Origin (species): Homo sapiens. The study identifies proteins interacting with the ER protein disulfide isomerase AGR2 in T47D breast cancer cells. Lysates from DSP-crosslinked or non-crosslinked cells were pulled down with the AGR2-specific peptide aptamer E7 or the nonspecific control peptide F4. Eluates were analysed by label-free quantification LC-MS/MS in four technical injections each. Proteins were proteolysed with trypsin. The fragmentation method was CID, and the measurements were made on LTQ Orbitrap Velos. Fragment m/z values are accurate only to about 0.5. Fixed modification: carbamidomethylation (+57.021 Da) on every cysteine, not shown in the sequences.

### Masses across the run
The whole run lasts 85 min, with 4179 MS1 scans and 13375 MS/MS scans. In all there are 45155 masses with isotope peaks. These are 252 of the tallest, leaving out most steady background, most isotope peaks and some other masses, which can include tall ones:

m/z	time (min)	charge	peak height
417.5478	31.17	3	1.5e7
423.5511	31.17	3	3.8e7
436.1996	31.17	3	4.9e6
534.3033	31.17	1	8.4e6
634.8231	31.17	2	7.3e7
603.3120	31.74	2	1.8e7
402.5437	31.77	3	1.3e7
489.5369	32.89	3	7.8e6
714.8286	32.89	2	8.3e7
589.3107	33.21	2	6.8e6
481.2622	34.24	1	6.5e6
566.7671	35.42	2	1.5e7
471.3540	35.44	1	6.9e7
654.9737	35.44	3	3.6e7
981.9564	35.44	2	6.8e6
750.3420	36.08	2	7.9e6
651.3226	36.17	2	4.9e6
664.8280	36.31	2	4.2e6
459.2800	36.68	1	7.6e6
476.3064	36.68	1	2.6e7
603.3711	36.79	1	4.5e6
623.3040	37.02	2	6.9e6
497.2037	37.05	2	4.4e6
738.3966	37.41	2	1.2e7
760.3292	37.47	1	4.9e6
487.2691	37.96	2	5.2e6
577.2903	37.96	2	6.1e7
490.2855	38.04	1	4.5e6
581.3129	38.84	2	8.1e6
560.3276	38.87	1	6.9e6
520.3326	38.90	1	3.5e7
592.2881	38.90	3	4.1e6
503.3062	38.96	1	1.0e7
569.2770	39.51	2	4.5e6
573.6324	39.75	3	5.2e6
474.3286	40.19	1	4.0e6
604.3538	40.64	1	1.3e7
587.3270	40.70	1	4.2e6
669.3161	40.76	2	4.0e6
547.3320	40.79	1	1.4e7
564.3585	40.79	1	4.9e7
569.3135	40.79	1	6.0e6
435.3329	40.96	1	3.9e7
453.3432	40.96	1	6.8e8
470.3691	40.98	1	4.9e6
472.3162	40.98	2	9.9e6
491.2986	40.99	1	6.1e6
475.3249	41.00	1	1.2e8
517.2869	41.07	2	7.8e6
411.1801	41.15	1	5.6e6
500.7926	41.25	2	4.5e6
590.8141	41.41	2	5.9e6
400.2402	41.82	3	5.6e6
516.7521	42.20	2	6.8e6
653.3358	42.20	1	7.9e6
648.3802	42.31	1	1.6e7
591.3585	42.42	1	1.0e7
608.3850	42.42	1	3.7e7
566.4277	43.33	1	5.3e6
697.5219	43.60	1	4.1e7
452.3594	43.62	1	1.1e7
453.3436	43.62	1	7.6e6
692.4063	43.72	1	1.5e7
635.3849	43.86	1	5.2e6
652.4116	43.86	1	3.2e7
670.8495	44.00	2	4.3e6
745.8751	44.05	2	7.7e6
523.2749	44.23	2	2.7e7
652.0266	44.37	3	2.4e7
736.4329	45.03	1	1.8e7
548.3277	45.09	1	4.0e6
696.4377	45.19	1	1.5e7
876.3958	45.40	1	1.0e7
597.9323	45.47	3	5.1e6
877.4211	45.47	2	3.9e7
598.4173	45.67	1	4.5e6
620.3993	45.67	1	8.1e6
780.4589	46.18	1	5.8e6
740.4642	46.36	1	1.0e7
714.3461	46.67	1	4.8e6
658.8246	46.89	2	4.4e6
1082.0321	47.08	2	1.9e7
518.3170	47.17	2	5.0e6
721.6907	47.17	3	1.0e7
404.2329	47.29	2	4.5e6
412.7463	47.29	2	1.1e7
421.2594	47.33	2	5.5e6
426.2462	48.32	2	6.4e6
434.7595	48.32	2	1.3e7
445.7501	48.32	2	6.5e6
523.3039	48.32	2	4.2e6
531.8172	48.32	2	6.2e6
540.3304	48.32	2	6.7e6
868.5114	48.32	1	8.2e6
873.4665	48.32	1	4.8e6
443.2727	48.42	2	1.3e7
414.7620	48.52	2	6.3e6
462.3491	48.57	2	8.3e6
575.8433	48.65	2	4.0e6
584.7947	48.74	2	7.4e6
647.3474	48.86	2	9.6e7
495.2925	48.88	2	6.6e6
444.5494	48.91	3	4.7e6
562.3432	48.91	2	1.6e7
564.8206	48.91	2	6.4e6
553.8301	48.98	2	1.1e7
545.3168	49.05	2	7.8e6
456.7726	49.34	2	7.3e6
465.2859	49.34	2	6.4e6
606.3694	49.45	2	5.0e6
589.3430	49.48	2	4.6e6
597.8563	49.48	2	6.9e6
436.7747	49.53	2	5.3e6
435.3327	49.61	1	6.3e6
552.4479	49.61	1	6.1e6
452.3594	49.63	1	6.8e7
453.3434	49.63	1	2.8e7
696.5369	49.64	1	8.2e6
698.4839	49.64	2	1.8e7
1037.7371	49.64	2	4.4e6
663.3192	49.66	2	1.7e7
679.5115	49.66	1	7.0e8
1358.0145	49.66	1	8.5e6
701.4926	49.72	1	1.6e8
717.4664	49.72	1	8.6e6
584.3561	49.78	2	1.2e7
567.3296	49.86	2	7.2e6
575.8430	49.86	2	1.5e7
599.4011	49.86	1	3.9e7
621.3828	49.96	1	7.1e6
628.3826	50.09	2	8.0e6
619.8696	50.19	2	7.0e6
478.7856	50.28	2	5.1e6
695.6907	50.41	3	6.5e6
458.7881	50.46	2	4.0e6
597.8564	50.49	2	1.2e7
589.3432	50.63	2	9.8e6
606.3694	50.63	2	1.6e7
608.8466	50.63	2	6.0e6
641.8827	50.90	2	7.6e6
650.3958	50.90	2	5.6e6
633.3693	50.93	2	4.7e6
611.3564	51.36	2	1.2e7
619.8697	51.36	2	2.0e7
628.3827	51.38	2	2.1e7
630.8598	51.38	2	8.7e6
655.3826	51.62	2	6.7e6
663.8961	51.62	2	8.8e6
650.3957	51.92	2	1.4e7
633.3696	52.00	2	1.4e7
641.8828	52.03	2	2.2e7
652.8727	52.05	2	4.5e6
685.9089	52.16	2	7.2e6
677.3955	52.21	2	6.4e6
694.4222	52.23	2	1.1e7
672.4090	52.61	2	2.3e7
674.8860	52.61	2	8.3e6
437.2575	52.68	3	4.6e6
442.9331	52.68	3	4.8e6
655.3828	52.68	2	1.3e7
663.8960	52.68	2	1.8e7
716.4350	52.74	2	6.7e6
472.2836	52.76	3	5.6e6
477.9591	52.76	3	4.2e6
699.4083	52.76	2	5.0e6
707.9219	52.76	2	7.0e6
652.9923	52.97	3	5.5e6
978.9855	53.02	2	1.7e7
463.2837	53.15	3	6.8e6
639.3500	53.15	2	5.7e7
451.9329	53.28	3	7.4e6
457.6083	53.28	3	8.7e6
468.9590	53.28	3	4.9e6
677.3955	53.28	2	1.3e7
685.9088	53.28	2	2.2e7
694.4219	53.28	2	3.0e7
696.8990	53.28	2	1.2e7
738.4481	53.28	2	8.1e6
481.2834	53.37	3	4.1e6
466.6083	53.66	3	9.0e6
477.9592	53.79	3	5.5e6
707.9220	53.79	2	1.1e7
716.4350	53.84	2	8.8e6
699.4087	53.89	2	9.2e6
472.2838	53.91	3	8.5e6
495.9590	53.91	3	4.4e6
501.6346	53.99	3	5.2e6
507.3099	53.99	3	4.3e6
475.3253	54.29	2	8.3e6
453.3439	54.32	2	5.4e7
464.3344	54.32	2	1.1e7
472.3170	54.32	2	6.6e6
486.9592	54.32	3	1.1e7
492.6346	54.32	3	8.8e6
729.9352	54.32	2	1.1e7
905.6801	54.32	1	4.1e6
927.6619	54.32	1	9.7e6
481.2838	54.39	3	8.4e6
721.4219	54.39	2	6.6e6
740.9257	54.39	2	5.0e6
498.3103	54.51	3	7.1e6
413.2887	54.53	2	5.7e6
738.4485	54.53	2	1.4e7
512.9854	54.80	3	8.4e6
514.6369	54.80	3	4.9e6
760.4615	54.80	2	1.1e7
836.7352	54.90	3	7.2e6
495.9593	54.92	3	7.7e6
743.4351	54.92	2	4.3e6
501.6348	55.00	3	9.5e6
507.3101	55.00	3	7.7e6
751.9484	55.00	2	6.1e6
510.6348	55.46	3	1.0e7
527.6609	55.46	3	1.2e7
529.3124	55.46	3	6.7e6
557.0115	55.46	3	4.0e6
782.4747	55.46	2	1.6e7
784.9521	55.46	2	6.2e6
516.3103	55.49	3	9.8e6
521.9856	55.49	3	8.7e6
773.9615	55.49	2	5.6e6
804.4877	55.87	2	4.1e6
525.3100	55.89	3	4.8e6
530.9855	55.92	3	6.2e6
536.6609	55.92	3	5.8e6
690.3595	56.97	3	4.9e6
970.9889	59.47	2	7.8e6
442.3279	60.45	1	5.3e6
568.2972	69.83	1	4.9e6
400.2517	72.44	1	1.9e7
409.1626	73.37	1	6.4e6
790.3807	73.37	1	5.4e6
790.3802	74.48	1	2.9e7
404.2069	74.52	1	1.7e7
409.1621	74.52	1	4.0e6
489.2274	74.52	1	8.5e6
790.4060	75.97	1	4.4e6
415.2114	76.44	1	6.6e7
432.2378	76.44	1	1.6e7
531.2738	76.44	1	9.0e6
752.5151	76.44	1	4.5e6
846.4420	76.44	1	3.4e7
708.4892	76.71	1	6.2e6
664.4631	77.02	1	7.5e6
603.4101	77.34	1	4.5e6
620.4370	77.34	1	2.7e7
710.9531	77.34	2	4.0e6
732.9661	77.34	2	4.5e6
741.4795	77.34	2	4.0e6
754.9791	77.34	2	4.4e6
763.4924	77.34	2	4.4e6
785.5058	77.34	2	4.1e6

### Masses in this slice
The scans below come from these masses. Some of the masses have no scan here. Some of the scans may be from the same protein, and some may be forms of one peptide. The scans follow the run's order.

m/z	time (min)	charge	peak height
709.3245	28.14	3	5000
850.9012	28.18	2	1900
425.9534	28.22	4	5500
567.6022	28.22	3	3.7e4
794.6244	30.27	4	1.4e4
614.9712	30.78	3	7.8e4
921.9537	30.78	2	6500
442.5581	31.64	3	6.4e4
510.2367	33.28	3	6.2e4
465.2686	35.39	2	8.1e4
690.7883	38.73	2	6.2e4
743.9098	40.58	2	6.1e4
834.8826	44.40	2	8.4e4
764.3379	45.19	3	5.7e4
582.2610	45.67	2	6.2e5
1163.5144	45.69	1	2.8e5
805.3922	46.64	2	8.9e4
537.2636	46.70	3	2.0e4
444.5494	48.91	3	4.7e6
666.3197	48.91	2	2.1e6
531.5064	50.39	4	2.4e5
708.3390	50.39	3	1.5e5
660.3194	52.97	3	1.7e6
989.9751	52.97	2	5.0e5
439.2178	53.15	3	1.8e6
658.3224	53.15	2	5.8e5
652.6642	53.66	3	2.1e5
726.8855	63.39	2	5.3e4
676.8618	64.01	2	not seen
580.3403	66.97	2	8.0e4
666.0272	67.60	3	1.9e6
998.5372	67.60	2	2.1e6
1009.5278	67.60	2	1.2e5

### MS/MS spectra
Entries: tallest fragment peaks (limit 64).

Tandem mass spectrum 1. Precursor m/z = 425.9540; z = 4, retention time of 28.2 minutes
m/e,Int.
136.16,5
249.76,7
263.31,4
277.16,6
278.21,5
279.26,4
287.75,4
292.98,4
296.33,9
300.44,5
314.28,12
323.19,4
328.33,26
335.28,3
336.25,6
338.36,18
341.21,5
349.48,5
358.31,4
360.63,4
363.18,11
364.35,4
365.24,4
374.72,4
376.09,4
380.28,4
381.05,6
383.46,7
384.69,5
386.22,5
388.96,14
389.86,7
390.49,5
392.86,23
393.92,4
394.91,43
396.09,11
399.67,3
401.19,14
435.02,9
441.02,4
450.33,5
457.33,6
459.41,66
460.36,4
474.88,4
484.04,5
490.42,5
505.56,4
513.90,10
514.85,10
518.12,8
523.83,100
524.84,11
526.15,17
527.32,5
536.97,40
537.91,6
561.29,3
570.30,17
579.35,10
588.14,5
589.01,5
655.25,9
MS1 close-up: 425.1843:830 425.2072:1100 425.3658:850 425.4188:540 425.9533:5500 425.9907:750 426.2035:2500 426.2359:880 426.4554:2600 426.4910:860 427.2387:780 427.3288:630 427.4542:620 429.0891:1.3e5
Fragment matches: 561.29 -> y4; 338.36 -> y5^2+ +N; 394.91 -> y6^2+ +I; 459.41 -> y7^2+ +E; 523.83 -> y8^2+ +E; 363.18 -> b3 +KSM[Oxidation]; 526.15 -> b4 +Y; 655.25 -> b5 +E; 328.33 -> b5^2+; 513.90 -> b8^2+ +EEI; 514.85 -> y8-H2O^2+; 579.35 -> y9-H2O^2+; 392.86 -> b6^2+ or y9^3+; 136.16 -> imm. Y; 364.35 -> b3 isotope; 527.32 -> b4 isotope
Ranked matches:
* KSM[Oxidation]YEEEINETRR, confident

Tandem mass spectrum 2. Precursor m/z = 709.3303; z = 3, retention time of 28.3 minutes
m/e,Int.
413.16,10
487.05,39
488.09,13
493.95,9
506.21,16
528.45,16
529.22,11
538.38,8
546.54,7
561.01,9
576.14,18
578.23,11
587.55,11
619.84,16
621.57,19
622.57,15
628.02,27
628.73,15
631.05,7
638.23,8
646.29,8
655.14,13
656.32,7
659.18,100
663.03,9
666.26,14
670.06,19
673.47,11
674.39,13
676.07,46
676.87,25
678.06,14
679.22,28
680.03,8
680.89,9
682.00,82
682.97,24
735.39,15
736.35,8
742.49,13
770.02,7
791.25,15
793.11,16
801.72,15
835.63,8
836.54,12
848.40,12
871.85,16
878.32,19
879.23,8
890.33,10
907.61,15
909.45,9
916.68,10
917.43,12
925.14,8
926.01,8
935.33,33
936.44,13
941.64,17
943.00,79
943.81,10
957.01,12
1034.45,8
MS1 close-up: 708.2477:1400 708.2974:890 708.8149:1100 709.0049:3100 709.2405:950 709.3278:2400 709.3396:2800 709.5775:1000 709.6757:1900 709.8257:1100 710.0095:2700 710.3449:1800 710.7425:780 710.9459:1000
Fragment matches: 655.14 -> y6; 742.49 -> y15^2+; 793.11 -> y16^2+ +T; 836.54 -> y17^2+ +S; 871.85 -> y18^2+ +A; 907.61 -> y19^2+ +A; 943.00 -> y20^2+ +A; 656.32 -> y6 isotope
Ranked matches:
* IQAAASTPTNATAASDANTGDR with a sodium ion in place of a proton (+21.982 Da); the site is not settled, possible

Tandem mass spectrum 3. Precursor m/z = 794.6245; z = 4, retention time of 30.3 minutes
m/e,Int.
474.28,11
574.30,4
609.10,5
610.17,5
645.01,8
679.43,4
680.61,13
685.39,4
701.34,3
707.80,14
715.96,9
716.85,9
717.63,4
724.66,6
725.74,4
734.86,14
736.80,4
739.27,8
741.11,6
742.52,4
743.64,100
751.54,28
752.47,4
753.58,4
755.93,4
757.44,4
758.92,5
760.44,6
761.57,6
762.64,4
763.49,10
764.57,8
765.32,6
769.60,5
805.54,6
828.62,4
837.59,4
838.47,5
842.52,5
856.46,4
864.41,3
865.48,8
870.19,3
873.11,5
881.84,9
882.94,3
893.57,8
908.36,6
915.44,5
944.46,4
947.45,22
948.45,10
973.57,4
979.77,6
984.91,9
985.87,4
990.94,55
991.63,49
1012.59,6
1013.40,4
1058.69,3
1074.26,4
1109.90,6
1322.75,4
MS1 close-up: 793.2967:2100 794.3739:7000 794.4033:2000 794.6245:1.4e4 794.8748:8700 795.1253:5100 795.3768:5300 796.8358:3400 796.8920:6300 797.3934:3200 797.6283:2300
Fragment matches: 947.45 -> y9; 474.28 -> y9^2+; 680.61 -> y14^2+; 715.96 -> y15^2+ +A; 751.54 -> y16^2+ +A; 893.57 -> y19^2+ +GQV; 734.86 -> y22^3+ +KQC; 881.84 -> y26^3+; 990.94 -> y29^3+ +PET; 837.59 -> b15^2+; 873.11 -> b16^2+ +A; 908.36 -> b17^2+ +A; 984.91 -> y29-H2O^3+; 948.45 -> y9 isotope
Ranked matches:
* GM[Oxidation]PETTQPDKQCGQVAAAAAAQPPASHGPER selected as M+1, likely

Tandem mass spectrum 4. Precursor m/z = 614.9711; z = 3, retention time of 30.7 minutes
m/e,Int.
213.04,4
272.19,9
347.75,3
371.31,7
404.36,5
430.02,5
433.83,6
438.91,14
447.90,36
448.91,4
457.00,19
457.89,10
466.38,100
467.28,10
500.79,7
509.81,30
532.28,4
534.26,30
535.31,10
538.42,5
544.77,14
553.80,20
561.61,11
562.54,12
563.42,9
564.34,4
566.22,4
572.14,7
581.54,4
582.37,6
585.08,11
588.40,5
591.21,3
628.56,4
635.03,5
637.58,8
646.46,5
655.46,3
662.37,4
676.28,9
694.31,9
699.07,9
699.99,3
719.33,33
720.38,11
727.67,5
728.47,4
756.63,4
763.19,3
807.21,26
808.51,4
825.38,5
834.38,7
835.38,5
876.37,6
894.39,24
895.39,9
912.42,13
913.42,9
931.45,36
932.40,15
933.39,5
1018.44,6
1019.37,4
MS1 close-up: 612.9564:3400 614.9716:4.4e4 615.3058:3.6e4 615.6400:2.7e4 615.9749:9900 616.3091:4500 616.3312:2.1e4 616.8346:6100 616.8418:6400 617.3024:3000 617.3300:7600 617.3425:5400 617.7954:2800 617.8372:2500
Fragment matches: 272.19 -> y2 +PR; 371.31 -> y3 +V; 534.26 -> y4 +Y; 662.37 -> y5 +Q; 719.33 -> y6 +G; 834.38 -> y7 +D; 931.45 -> y8 +P; 466.38 -> y8^2+; 1018.44 -> y9 +S; 509.81 -> y9^2+; 635.03 -> y11^2+ +HL; 699.07 -> y12^2+ +K; 807.21 -> y14^2+ +TD; 825.38 -> b7; 912.42 -> b8 +S; 457.00 -> b8^2+; 591.21 -> b11^2+ +PDG; 655.46 -> b12^2+ +Q; 213.04 -> b2-H2O; 694.31 -> b6-H2O; 894.39 -> b8-H2O; 447.90 -> b8-H2O^2+; 553.80 -> b10-H2O^2+; 535.31 -> y4 isotope; 720.38 -> y6 isotope; 895.39 -> b8-H2O isotope; 913.42 -> b8 isotope; 932.40 -> y8 isotope; 1019.37 -> y9 isotope
Ranked matches:
* ETTDKHLSPDGQYVPR, confident

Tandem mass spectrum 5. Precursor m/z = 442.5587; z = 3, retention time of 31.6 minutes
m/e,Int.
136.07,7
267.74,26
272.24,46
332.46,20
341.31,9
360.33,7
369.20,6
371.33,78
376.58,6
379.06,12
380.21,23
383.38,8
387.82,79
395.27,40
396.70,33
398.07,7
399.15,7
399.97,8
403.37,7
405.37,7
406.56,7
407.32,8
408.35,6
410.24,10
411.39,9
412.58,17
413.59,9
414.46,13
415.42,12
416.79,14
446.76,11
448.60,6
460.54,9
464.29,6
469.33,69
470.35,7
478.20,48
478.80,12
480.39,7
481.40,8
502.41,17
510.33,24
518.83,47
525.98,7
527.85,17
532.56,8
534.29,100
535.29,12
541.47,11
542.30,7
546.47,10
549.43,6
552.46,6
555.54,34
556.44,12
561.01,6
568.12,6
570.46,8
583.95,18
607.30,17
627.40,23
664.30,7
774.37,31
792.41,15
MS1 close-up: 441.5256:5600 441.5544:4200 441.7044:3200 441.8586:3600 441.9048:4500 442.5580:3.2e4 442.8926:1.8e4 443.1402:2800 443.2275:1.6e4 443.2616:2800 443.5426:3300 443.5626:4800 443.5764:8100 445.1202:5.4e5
Fragment matches: 272.24 -> y2 +PR; 369.20 -> y3 +P; 792.41 -> y6 +EFF; 396.70 -> y6^2+; 570.46 -> y9^2+ +FSL; 534.29 -> b4; 527.85 -> b8^2+; 518.83 -> b8-H2O^2+; 332.46 -> y5^2+ or b5^2+; 535.29 -> b4 isotope
Ranked matches:
* WFSLEFFPPR, unlikely
* FDGPPGQQVQPR, unlikely
Different peptides fit this precursor.

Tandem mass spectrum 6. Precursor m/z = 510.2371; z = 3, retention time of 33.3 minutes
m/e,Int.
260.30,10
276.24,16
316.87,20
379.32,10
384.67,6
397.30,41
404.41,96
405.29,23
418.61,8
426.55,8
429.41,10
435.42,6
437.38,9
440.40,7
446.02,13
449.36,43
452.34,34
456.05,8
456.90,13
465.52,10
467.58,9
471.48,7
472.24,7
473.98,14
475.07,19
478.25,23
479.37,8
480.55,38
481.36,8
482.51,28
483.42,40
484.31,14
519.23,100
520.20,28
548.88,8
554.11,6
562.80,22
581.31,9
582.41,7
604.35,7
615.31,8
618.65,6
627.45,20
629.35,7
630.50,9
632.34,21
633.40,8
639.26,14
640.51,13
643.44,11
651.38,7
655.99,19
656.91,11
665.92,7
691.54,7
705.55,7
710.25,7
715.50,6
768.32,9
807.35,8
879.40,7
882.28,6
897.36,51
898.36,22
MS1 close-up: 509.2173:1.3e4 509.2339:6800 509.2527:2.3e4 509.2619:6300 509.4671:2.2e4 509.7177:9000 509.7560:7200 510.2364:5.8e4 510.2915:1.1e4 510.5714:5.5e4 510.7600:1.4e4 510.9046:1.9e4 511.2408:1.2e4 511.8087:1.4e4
Fragment matches: 276.24 -> y2 +TR; 519.23 -> y4 +NE; 260.30 -> y4^2+; 632.34 -> y5 +I; 316.87 -> y5^2+; 446.02 -> y7^2+ +EE; 639.26 -> b5; 768.32 -> b6 +E; 384.67 -> b6^2+; 897.36 -> b7 +E; 449.36 -> b7^2+; 562.80 -> b9^2+ +IN; 627.45 -> b10^2+ +E; 615.31 -> y5-NH3; 879.40 -> b7-H2O; 520.20 -> y4 isotope; 633.40 -> y5 isotope; 898.36 -> b7 isotope
Ranked matches:
* KSMYEEEINETR, confident

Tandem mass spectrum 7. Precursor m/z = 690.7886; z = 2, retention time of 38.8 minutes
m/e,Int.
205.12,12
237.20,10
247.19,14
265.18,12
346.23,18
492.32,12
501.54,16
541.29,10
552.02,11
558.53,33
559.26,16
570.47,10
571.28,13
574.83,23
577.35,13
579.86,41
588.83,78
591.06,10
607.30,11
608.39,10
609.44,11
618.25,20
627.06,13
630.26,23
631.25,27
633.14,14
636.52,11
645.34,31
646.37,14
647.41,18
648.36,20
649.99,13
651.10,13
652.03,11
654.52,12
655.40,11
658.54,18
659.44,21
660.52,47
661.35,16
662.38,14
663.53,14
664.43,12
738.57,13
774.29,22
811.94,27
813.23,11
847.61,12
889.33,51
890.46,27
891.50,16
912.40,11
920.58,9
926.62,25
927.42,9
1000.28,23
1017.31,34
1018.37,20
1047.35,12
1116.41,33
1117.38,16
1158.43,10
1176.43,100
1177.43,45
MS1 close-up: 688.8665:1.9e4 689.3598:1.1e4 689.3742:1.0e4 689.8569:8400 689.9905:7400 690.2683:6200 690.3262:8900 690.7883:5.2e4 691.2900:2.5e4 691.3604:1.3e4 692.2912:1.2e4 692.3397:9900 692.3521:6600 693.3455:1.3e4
Fragment matches: 205.12 -> y1 +W; 645.34 -> y5; 774.29 -> y6 +E; 889.33 -> y7 +D; 1017.31 -> y8 +Q; 1116.41 -> y9 +V; 558.53 -> y9^2+; 609.44 -> y10^2+ +T; 265.18 -> b2 +YT; 492.32 -> b4 +VQ; 607.30 -> b5 +D; 1047.35 -> b9; 1176.43 -> b10 +E; 588.83 -> b10^2+; 247.19 -> b2-H2O; 346.23 -> b3-H2O; 1158.43 -> b10-H2O; 237.20 -> a2; 646.37 -> y5 isotope; 890.46 -> y7 isotope; 1018.37 -> y8 isotope; 1117.38 -> y9 isotope; 1177.43 -> b10 isotope
Ranked matches:
* YTVQDESHSEW, confident

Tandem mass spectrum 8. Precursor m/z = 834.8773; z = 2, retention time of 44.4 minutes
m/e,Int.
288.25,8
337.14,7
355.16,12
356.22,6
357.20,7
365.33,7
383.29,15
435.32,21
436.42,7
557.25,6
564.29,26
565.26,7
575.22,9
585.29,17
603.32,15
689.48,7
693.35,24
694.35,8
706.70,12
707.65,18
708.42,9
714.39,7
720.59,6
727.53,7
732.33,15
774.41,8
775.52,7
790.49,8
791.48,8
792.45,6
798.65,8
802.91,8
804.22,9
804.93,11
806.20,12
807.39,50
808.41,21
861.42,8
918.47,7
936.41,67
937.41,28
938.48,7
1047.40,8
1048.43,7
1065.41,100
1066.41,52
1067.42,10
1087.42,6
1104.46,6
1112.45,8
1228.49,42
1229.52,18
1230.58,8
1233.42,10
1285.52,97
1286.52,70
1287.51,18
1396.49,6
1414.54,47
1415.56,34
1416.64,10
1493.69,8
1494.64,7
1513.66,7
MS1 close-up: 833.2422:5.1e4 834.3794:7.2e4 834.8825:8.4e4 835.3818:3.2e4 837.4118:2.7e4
Fragment matches: 288.25 -> y2 +LR; 435.32 -> y3 +F; 564.29 -> y4 +E; 693.35 -> y5 +E; 807.39 -> y6 +N; 936.41 -> y7 +E; 1065.41 -> y8 +E; 1228.49 -> y9 +Y; 1285.52 -> y10 +G; 1414.54 -> y11 +E; 707.65 -> y11^2+; 1513.66 -> y12 +V; 806.20 -> y13^2+ +P; 383.29 -> b4; 603.32 -> b6 +GY; 732.33 -> b7 +E; 861.42 -> b8 +E; 1104.46 -> b10 +NE; 1233.42 -> b11 +E; 1493.69 -> b13 +FL; 790.49 -> y6-NH3; 918.47 -> y7-H2O; 1047.40 -> y8-H2O; 1396.49 -> y11-H2O; 585.29 -> b6-H2O; 714.39 -> b7-H2O; 1087.42 -> b10-NH3; 355.16 -> a4; 575.22 -> a6; 436.42 -> y3 isotope; 565.26 -> y4 isotope; 694.35 -> y5 isotope; 808.41 -> y6 isotope; 937.41 -> y7 isotope; 1066.41 -> y8 isotope; 1229.52 -> y9 isotope; 1286.52 -> y10 isotope; 1415.56 -> y11 isotope; 1494.64 -> b13 isotope
Ranked matches:
* GPVEGYEENEEFLR selected as M+1, probable

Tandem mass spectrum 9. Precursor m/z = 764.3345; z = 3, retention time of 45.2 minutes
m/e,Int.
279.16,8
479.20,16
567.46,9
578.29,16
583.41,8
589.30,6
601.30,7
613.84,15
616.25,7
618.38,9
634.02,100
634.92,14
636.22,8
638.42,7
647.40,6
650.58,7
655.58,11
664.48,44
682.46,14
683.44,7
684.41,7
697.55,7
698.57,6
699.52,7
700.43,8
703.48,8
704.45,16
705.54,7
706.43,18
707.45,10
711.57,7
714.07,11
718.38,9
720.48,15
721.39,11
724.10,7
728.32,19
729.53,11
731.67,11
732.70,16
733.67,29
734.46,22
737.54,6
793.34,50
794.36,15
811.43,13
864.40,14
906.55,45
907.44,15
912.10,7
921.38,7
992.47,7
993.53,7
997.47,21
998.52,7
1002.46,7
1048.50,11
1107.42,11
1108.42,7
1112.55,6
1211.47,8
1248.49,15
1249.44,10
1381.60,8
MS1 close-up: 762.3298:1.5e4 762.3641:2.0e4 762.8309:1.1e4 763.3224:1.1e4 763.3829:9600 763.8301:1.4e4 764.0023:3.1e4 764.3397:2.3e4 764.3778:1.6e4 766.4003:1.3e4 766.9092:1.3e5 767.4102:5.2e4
Fragment matches: 479.20 -> y4; 578.29 -> y5 +V; 706.43 -> y6 +Q; 793.34 -> y7 +S; 714.07 -> y13^2+; 636.22 -> b7; 864.40 -> b9 +DL; 921.38 -> b10 +G; 992.47 -> b11 +A; 1107.42 -> b12 +D; 912.10 -> y17-H2O^2+; 906.55 -> y8 or b18^2+; 707.45 -> y6 isotope; 794.36 -> y7 isotope; 1108.42 -> b12 isotope
Ranked matches:
* TGGAYGEDLGADYNLSQVCDGK selected as M+1, possible
* TGGAYGEDLGADYN[Deamidated]LSQVCDGK, unlikely
* TGGAYGEDLGADYNLSQ[Deamidated]VCDGK, unlikely

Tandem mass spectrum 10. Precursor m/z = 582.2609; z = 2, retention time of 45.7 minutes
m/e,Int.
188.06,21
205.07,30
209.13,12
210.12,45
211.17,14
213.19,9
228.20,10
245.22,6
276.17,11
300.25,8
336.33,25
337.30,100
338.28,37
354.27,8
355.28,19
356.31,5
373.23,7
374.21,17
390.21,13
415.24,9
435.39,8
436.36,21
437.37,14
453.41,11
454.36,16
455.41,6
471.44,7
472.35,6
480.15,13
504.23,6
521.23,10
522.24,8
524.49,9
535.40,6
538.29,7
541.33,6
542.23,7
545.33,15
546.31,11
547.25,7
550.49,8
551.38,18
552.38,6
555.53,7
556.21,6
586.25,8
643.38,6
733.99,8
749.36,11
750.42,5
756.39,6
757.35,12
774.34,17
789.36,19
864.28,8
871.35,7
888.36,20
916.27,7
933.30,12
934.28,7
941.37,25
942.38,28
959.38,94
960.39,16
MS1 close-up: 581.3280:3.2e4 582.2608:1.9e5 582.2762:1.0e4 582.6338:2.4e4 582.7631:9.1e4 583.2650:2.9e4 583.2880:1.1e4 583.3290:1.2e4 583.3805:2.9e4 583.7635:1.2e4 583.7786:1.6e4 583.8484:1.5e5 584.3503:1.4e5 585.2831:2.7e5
Fragment matches: 205.07 -> y1 +W; 276.17 -> y2 +A; 390.21 -> y3 +N; 521.23 -> y4 +M; 749.36 -> y7 +GNG; 864.28 -> y8 +D; 213.19 -> b2 +IV; 300.25 -> b3 +S; 415.24 -> b4 +D; 586.25 -> b6 +GN; 643.38 -> b7 +G; 774.34 -> b8 +M; 888.36 -> b9 +N; 959.38 -> b10 +A; 188.06 -> y1-NH3; 504.23 -> y4-NH3; 933.30 -> y9-H2O; 756.39 -> b8-H2O; 757.35 -> b8-NH3; 871.35 -> b9-NH3; 941.37 -> b10-H2O; 942.38 -> b10-NH3; 750.42 -> y7 isotope; 960.39 -> b10 isotope
Ranked matches:
* IVSDGNGMNAW, confident

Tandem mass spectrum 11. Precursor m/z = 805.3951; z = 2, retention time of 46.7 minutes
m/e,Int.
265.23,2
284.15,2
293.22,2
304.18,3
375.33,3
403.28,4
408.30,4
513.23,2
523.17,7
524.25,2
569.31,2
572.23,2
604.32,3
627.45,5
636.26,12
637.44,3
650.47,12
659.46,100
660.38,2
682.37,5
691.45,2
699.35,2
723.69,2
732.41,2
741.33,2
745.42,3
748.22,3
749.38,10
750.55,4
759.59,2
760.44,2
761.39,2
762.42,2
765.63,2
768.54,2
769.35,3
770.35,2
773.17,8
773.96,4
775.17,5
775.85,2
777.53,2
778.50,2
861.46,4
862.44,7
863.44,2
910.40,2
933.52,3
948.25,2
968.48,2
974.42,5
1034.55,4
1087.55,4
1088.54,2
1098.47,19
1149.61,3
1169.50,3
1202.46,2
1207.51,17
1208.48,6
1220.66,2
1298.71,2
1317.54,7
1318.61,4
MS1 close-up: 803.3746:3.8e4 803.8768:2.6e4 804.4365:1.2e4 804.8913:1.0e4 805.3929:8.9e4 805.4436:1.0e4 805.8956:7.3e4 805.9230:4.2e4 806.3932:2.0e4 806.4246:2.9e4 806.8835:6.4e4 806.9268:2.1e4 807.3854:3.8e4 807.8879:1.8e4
Fragment matches: 408.30 -> y3 +NM[Oxidation]K; 523.17 -> y4 +D; 636.26 -> y5 +L; 749.38 -> y6 +L; 862.44 -> y7 +L; 933.52 -> y8 +A; 1034.55 -> y9 +T; 1149.61 -> y10 +D; 659.46 -> y12^2+ +PA; 293.22 -> b2 +YE; 748.22 -> b7; 861.46 -> b8 +L; 974.42 -> b9 +L; 1087.55 -> b10 +L; 650.47 -> y12-H2O^2+; 1298.71 -> b12-H2O; 524.25 -> y4 isotope; 637.44 -> y5 isotope; 750.55 -> y6 isotope; 863.44 -> y7 isotope; 1088.54 -> b10 isotope
Ranked matches:
* YEPADTALLLDNM[Oxidation]K, confident

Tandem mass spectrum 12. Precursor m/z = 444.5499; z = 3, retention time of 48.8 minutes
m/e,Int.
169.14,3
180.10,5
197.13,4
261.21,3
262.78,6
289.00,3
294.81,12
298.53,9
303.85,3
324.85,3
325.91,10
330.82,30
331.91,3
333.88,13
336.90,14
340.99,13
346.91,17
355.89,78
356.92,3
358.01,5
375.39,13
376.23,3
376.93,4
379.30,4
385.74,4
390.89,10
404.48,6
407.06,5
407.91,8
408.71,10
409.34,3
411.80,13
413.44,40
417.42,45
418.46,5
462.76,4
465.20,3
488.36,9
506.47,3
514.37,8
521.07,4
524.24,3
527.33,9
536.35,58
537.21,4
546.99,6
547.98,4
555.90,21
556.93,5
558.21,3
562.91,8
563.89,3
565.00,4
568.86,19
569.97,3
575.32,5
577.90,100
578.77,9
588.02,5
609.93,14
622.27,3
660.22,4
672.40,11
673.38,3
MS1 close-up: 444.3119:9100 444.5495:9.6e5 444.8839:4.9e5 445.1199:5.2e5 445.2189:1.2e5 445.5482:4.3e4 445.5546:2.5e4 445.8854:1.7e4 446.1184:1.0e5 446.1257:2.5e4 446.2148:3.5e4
Fragment matches: 375.39 -> y3 +TVR; 488.36 -> y4 +L; 575.32 -> y5 +S; 672.40 -> y6 +P; 336.90 -> y6^2+; 413.44 -> y7^2+ +D[Cation:Ca]; 536.35 -> y9^2+ +FV; 609.93 -> y10^2+ +M[Oxidation]; 261.21 -> b2 +IM[Oxidation]; 660.22 -> b5 +FVD[Cation:Ca]; 330.82 -> b5^2+; 527.33 -> y9-H2O^2+; 376.23 -> y3 isotope; 673.38 -> y6 isotope
Ranked matches:
* IM[Oxidation]FVDPSLTVR + a calcium ion in place of two protons (+37.947 Da) (site open), probable

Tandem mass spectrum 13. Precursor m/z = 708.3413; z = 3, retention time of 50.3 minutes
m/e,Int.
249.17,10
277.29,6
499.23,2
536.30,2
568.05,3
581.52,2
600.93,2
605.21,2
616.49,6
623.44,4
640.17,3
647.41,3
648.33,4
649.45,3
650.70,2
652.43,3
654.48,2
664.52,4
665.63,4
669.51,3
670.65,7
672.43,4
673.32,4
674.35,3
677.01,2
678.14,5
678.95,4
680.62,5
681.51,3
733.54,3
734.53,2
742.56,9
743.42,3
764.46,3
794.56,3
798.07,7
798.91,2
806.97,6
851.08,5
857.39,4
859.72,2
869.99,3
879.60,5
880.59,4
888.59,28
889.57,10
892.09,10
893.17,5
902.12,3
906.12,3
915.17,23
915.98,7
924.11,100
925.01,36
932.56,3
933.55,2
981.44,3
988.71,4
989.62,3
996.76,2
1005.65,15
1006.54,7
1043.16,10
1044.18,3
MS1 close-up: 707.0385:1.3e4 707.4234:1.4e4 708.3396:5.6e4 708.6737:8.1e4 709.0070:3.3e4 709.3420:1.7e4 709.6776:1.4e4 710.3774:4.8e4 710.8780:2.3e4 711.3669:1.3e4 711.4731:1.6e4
Fragment matches: 536.30 -> y4; 764.46 -> y6 +LD; 742.56 -> y13^2+; 806.97 -> y14^2+ +E; 888.59 -> y15^2+ +Y; 924.11 -> y16^2+ +A; 1005.65 -> y17^2+ +Y; 277.29 -> b2 +LY; 640.17 -> b5 +AYE; 915.17 -> y16-H2O^2+; 249.17 -> a2
Ranked matches:
* LYAYEPADTALLLDNM[Oxidation]KK plus a calcium ion in place of two protons (+37.947 Da), site not determined, probable

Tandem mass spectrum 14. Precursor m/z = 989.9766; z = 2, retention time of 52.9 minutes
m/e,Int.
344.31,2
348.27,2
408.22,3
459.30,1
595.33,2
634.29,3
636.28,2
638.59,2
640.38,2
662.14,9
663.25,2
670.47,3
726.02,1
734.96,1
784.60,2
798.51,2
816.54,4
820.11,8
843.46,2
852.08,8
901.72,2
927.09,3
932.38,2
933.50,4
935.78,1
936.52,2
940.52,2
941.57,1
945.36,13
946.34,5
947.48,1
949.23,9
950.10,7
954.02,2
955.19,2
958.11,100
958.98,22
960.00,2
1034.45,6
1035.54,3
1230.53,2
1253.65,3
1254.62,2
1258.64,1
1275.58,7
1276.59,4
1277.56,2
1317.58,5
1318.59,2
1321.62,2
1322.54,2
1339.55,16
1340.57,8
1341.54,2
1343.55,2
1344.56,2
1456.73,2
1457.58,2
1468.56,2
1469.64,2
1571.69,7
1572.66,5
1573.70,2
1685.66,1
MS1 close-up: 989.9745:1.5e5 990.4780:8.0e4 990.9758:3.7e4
Relative to scan 11, this peptide measures about 369.16 Da heavier. The peaks in common include that scan's y3, y5, y8 and y9. Moved by the same mass: scan 11's b8 to 1230.53 (b11 here), b9 to 1343.55 (b12 here), b10 to 1456.73 (b13 here).
Fragment matches: 408.22 -> y3 +NM[Oxidation]K; 636.28 -> y5 +LD; 933.50 -> y8 +ALL; 1034.45 -> y9 +T; 1339.55 -> y12 +PAD[Cation:Na]; 670.47 -> y12^2+; 816.54 -> y14^2+ +YE; 852.08 -> y15^2+ +A; 348.27 -> b3 +LYA; 640.38 -> b5 +YE; 945.36 -> b8 +PAD[Cation:Na]; 1230.53 -> b11 +TAL; 1343.55 -> b12 +L; 1456.73 -> b13 +L; 1571.69 -> b14 +D; 1321.62 -> y12-H2O; 1322.54 -> y12-NH3; 946.34 -> b8 isotope; 1035.54 -> y9 isotope; 1340.57 -> y12 isotope; 1344.56 -> b12 isotope; 1457.58 -> b13 isotope; 1572.66 -> b14 isotope
Ranked matches:
* LYAYEPADTALLLDNM[Oxidation]K, carrying a sodium ion in place of a proton (+21.982 Da) at an undetermined site, probable

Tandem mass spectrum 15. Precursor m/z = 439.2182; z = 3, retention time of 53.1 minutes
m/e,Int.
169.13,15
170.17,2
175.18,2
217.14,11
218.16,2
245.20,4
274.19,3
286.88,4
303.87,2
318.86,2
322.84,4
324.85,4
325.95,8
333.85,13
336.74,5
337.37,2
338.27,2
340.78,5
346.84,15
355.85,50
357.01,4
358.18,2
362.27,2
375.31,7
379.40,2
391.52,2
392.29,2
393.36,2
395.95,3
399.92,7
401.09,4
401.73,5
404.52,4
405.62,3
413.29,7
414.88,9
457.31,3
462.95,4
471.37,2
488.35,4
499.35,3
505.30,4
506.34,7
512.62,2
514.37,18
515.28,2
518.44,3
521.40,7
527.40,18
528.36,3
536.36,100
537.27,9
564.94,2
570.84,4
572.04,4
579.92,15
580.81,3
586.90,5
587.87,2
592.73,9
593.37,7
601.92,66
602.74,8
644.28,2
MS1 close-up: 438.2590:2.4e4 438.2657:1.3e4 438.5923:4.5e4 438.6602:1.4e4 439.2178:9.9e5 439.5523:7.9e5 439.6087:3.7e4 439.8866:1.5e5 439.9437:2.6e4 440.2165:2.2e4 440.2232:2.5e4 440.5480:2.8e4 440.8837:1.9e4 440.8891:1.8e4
Against scan 12, the neutral mass is about 16.00 Da lighter. Shared peaks include that scan's y3, y4 and y9^2+. Shifted by that mass, divided by the ion's charge: scan 12's b2 to 245.20, b5 to 644.28, y10^2+ to 601.92.
Fragment matches: 175.18 -> y1 +R; 274.19 -> y2 +V; 375.31 -> y3 +T; 488.35 -> y4 +L; 536.36 -> y9^2+; 601.92 -> y10^2+ +M; 245.20 -> b2 +IM; 644.28 -> b5 +FVD[Cation:Ca]; 414.88 -> b7^2+ +PS; 527.40 -> y9-H2O^2+; 592.73 -> y10-H2O^2+; 217.14 -> a2
Ranked matches:
* IMFVDPSLTVR + a calcium ion in place of two protons (+37.947 Da) (site open), probable

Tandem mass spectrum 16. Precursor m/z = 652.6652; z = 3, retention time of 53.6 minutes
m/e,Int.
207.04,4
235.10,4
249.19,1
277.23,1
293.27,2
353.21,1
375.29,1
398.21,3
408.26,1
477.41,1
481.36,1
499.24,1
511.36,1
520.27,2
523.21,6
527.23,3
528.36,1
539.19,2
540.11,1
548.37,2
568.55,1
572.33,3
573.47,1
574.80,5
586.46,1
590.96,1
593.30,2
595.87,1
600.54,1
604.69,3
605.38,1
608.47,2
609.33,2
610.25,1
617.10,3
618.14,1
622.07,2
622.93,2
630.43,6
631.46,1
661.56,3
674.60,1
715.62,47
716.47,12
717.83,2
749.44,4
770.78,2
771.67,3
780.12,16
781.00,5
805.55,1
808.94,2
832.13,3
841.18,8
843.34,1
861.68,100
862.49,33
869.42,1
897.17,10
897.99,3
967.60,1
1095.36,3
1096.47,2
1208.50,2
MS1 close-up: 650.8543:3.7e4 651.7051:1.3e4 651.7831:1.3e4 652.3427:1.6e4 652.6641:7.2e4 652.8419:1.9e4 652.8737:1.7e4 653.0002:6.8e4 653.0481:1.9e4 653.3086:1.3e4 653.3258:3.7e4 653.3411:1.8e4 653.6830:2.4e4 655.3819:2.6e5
Fragment matches: 523.21 -> y9^2+; 715.62 -> y13^2+; 780.12 -> y14^2+ +E; 861.68 -> y15^2+ +Y; 574.80 -> y15^3+; 897.17 -> y16^2+ +A; 235.10 -> b2 +YA; 398.21 -> b3 +Y; 527.23 -> b4 +E; 548.37 -> b10^2+; 661.56 -> b12^2+ +LL; 539.19 -> b10-H2O^2+; 207.04 -> a2; 528.36 -> b4 isotope
Ranked matches:
* YAYEPADTALLLDNMKK, confident

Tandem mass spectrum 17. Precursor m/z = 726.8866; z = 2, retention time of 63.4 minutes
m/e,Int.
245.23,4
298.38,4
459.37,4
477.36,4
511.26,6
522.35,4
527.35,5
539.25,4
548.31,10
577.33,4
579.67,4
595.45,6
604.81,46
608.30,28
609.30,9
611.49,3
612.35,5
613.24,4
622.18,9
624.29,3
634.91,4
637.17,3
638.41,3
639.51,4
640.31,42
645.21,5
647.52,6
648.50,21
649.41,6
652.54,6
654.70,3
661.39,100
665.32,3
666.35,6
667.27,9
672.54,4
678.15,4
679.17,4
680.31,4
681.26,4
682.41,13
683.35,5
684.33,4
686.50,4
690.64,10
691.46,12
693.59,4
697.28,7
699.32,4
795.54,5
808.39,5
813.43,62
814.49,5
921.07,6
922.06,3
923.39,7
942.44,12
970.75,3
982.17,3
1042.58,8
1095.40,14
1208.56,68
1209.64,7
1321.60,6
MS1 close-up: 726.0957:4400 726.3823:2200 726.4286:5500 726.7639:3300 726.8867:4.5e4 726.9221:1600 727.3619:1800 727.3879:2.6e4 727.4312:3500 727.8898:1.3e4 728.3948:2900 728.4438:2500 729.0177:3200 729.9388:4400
Fragment matches: 245.23 -> y2 +LL; 813.43 -> y8; 942.44 -> y9 +E; 511.26 -> b4; 640.31 -> b5 +E; 808.39 -> b7 +PA; 923.39 -> b8 +D; 1095.40 -> b10 +TA; 1208.56 -> b11 +L; 622.18 -> b5-H2O; 612.35 -> a5; 814.49 -> y8 isotope; 1209.64 -> b11 isotope
Ranked matches:
* LYAYEPADTALLL, confident

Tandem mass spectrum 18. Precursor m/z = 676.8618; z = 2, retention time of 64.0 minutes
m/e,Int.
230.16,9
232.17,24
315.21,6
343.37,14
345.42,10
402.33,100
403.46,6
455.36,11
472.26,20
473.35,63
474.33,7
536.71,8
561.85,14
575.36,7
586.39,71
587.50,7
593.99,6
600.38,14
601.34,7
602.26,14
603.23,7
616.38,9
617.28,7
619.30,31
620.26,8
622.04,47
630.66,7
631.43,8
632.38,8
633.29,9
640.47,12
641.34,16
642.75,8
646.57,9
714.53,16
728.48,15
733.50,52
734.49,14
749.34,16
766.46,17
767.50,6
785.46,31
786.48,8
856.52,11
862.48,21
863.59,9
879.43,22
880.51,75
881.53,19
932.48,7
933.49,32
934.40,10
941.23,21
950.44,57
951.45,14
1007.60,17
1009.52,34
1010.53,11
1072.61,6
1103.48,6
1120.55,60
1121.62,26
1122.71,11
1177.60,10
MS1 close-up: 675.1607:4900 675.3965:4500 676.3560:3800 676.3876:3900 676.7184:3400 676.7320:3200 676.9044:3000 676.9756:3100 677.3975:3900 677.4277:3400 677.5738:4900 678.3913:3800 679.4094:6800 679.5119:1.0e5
Fragment matches: 232.17 -> y2 +GR; 402.33 -> y4 +GI; 473.35 -> y5 +A; 586.39 -> y6 +L; 733.50 -> y7 +F; 880.51 -> y8 +F; 1009.52 -> y9 +E; 561.85 -> y10^2+ +L; 230.16 -> b2 +DN; 472.26 -> b4 +LE; 619.30 -> b5 +F; 766.46 -> b6 +F; 879.43 -> b7 +L; 950.44 -> b8 +A; 1007.60 -> b9 +G; 1120.55 -> b10 +I; 1177.60 -> b11 +G; 602.26 -> b5-NH3; 749.34 -> b6-NH3; 932.48 -> b8-H2O; 933.49 -> b8-NH3; 1103.48 -> b10-NH3; 315.21 -> a3; 455.36 -> y5-H2O or b4-NH3; 862.48 -> b7-NH3 or y8-H2O; 403.46 -> y4 isotope; 474.33 -> y5 isotope; 587.50 -> y6 isotope; 603.23 -> b5-NH3 isotope; 620.26 -> b5 isotope; 734.49 -> y7 isotope; 767.50 -> b6 isotope; 881.53 -> y8 isotope; 934.40 -> b8-NH3 isotope; 951.45 -> b8 isotope; 1010.53 -> y9 isotope; 1121.62 -> b10 isotope
Ranked matches:
* DNLEFFLAGIGR selected as M+1, probable

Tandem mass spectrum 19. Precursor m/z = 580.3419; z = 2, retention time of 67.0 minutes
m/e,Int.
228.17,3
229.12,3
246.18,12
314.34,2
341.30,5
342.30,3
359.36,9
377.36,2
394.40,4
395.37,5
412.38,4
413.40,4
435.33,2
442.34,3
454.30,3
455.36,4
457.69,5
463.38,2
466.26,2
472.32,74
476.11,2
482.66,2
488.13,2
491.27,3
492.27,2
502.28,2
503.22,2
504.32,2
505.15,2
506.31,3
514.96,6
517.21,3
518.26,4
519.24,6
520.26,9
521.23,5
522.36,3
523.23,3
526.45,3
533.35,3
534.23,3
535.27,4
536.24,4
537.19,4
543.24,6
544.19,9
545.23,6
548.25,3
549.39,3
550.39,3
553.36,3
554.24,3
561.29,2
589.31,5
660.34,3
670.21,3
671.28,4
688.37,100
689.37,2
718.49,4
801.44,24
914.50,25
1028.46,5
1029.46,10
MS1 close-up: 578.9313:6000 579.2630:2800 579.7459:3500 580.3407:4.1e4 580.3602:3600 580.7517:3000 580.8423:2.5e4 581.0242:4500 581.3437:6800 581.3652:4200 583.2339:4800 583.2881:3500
Fragment matches: 246.18 -> y2 +NL; 359.36 -> y3 +L; 472.32 -> y4 +L; 718.49 -> y6 +FV; 442.34 -> b4; 589.31 -> b5 +F; 688.37 -> b6 +V; 801.44 -> b7 +L; 914.50 -> b8 +L; 228.17 -> y2-H2O; 341.30 -> y3-H2O; 454.30 -> y4-H2O; 455.36 -> y4-NH3; 553.36 -> y5-H2O; 671.28 -> b6-NH3; 561.29 -> a5; 660.34 -> a6; 689.37 -> b6 isotope
Ranked matches:
* LAEQFVLLNL, confident

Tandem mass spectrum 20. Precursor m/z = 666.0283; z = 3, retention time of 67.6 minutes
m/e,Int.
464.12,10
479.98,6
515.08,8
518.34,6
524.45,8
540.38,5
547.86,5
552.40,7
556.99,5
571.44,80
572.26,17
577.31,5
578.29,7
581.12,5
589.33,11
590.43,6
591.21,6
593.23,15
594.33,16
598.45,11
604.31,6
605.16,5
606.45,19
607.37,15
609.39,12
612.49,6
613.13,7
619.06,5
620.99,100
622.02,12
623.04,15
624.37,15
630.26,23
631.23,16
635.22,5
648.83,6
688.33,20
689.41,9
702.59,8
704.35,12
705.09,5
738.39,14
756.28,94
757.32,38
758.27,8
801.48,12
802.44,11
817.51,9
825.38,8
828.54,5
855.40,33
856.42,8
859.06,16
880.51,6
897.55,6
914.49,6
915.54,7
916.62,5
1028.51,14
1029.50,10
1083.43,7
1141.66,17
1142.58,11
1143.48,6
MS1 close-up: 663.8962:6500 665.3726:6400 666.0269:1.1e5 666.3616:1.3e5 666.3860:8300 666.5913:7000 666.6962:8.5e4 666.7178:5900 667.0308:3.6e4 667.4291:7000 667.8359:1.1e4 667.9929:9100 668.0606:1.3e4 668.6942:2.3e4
Against scan 19, this peptide measures about 836.39 Da heavier. Shared peaks include scan 19's b6, b7 and b8.
Fragment matches: 464.12 -> y4; 593.23 -> y5 +E; 756.28 -> y6 +Y; 855.40 -> y7 +V; 598.45 -> y10^2+ +LNL; 704.35 -> y12^2+ +VL; 688.33 -> b6; 801.48 -> b7 +L; 914.49 -> b8 +L; 1028.51 -> b9 +N; 1141.66 -> b10 +L; 571.44 -> b10^2+; 620.99 -> b11^2+ +V; 702.59 -> b12^2+ +Y; 817.51 -> b14^2+ +ET; 859.06 -> b15-H2O^2+; 589.33 -> b5 or y10-H2O^2+; 689.41 -> b6 isotope; 757.32 -> y6 isotope; 856.42 -> y7 isotope; 1029.50 -> b9 isotope; 1142.58 -> b10 isotope
Ranked matches:
* LAEQFVLLNLVYETTDK, confident

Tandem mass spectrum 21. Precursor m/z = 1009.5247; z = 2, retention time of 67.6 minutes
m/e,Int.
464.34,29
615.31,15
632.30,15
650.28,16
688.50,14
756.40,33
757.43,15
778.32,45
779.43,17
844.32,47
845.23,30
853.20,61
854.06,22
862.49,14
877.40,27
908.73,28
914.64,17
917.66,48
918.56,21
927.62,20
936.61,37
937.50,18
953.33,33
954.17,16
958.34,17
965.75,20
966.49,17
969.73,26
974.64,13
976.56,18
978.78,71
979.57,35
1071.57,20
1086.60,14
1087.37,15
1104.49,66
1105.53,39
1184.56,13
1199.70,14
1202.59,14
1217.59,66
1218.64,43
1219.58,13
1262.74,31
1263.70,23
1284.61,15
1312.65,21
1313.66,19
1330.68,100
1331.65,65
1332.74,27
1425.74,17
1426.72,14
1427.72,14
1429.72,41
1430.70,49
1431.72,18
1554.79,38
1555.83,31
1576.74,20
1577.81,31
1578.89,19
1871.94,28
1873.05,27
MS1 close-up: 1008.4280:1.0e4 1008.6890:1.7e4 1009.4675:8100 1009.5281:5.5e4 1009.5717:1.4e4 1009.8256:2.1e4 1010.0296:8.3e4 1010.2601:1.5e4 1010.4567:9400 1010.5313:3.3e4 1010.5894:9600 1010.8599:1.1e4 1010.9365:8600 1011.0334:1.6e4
Fragment matches: -
Ranked matches: not identified

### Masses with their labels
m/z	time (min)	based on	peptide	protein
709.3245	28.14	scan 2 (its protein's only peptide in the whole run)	IQAAASTPTNATAASDANTGDR + a sodium ion in place of a proton (+21.982 Da) (site open) (only a guess)	GSK3B, if the peptide is right (rests on one peptide)
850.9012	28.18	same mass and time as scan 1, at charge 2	KSM[Oxidation]YEEEINETRR	LMNB1
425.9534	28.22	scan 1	KSM[Oxidation]YEEEINETRR	LMNB1
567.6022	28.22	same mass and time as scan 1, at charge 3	KSM[Oxidation]YEEEINETRR	LMNB1
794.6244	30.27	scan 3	GM[Oxidation]PETTQPDKQCGQVAAAAAAQPPASHGPER selected as M+1 (uncertain)	BAG3, if the peptide is right
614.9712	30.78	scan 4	ETTDKHLSPDGQYVPR	AGR2
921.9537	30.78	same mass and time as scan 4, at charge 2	ETTDKHLSPDGQYVPR	AGR2
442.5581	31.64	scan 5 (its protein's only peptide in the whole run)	WFSLEFFPPR (only a guess)	MTHFR, if the peptide is right (rests on one peptide)
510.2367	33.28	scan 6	KSMYEEEINETR	LMNB1
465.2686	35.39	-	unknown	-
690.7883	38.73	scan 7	YTVQDESHSEW	RACK1
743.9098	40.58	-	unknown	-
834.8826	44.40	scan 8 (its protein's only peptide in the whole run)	GPVEGYEENEEFLR selected as M+1	TRMT112 (rests on one peptide)
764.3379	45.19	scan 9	TGGAYGEDLGADYNLSQVCDGK selected as M+1 (modification uncertain)	FASN
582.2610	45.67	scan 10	IVSDGNGMNAW	LYZ of Gallus gallus, a contaminant
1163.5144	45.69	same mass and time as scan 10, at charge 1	IVSDGNGMNAW	LYZ of Gallus gallus, a contaminant
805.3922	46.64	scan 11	YEPADTALLLDNM[Oxidation]K	AGR2
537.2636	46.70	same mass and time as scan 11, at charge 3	YEPADTALLLDNM[Oxidation]K	AGR2
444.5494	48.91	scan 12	IM[Oxidation]FVDPSLTVR and a calcium ion in place of two protons (+37.947 Da), position not fixed by the fragments	AGR2 (or a close relative)
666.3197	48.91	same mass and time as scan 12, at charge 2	IM[Oxidation]FVDPSLTVR, carrying a calcium ion in place of two protons (+37.947 Da) at an undetermined site	AGR2 (or a close relative)
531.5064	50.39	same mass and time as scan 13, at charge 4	LYAYEPADTALLLDNM[Oxidation]KK with a calcium ion in place of two protons (+37.947 Da) (unlocalised)	AGR2
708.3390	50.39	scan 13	LYAYEPADTALLLDNM[Oxidation]KK, carrying a calcium ion in place of two protons (+37.947 Da) at an undetermined site	AGR2
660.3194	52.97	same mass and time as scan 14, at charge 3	LYAYEPADTALLLDNM[Oxidation]K and a sodium ion in place of a proton (+21.982 Da), position not fixed by the fragments	AGR2
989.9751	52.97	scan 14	LYAYEPADTALLLDNM[Oxidation]K with a sodium ion in place of a proton (+21.982 Da) (unlocalised)	AGR2
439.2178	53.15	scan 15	IMFVDPSLTVR and a calcium ion in place of two protons (+37.947 Da), position not fixed by the fragments	AGR2 (or a close relative)
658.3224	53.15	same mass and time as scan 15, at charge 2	IMFVDPSLTVR plus a calcium ion in place of two protons (+37.947 Da), site not determined	AGR2 (or a close relative)
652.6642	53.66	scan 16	YAYEPADTALLLDNMKK	AGR2
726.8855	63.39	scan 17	LYAYEPADTALLL	AGR2
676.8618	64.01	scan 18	DNLEFFLAGIGR selected as M+1	-
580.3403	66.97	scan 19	LAEQFVLLNL	AGR2
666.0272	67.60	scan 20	LAEQFVLLNLVYETTDK	AGR2
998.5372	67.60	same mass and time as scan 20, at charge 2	LAEQFVLLNLVYETTDK	AGR2
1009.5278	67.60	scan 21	unknown	-

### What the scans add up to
- Scans 1 and 6: 2 peptides of Lamin-B1 (LMNB1, P20700). These scans cover residues 209-221 of its 586 residues.
- Scans 4, 11, 12, 13, 14, 15, 16, 17, 19 and 20: 9 peptides of Anterior gradient protein 2 homolog (AGR2, O95994). These scans cover residues 100-138 and 149-166 of its 175 residues. 1 of the peptides could also come from a close relative.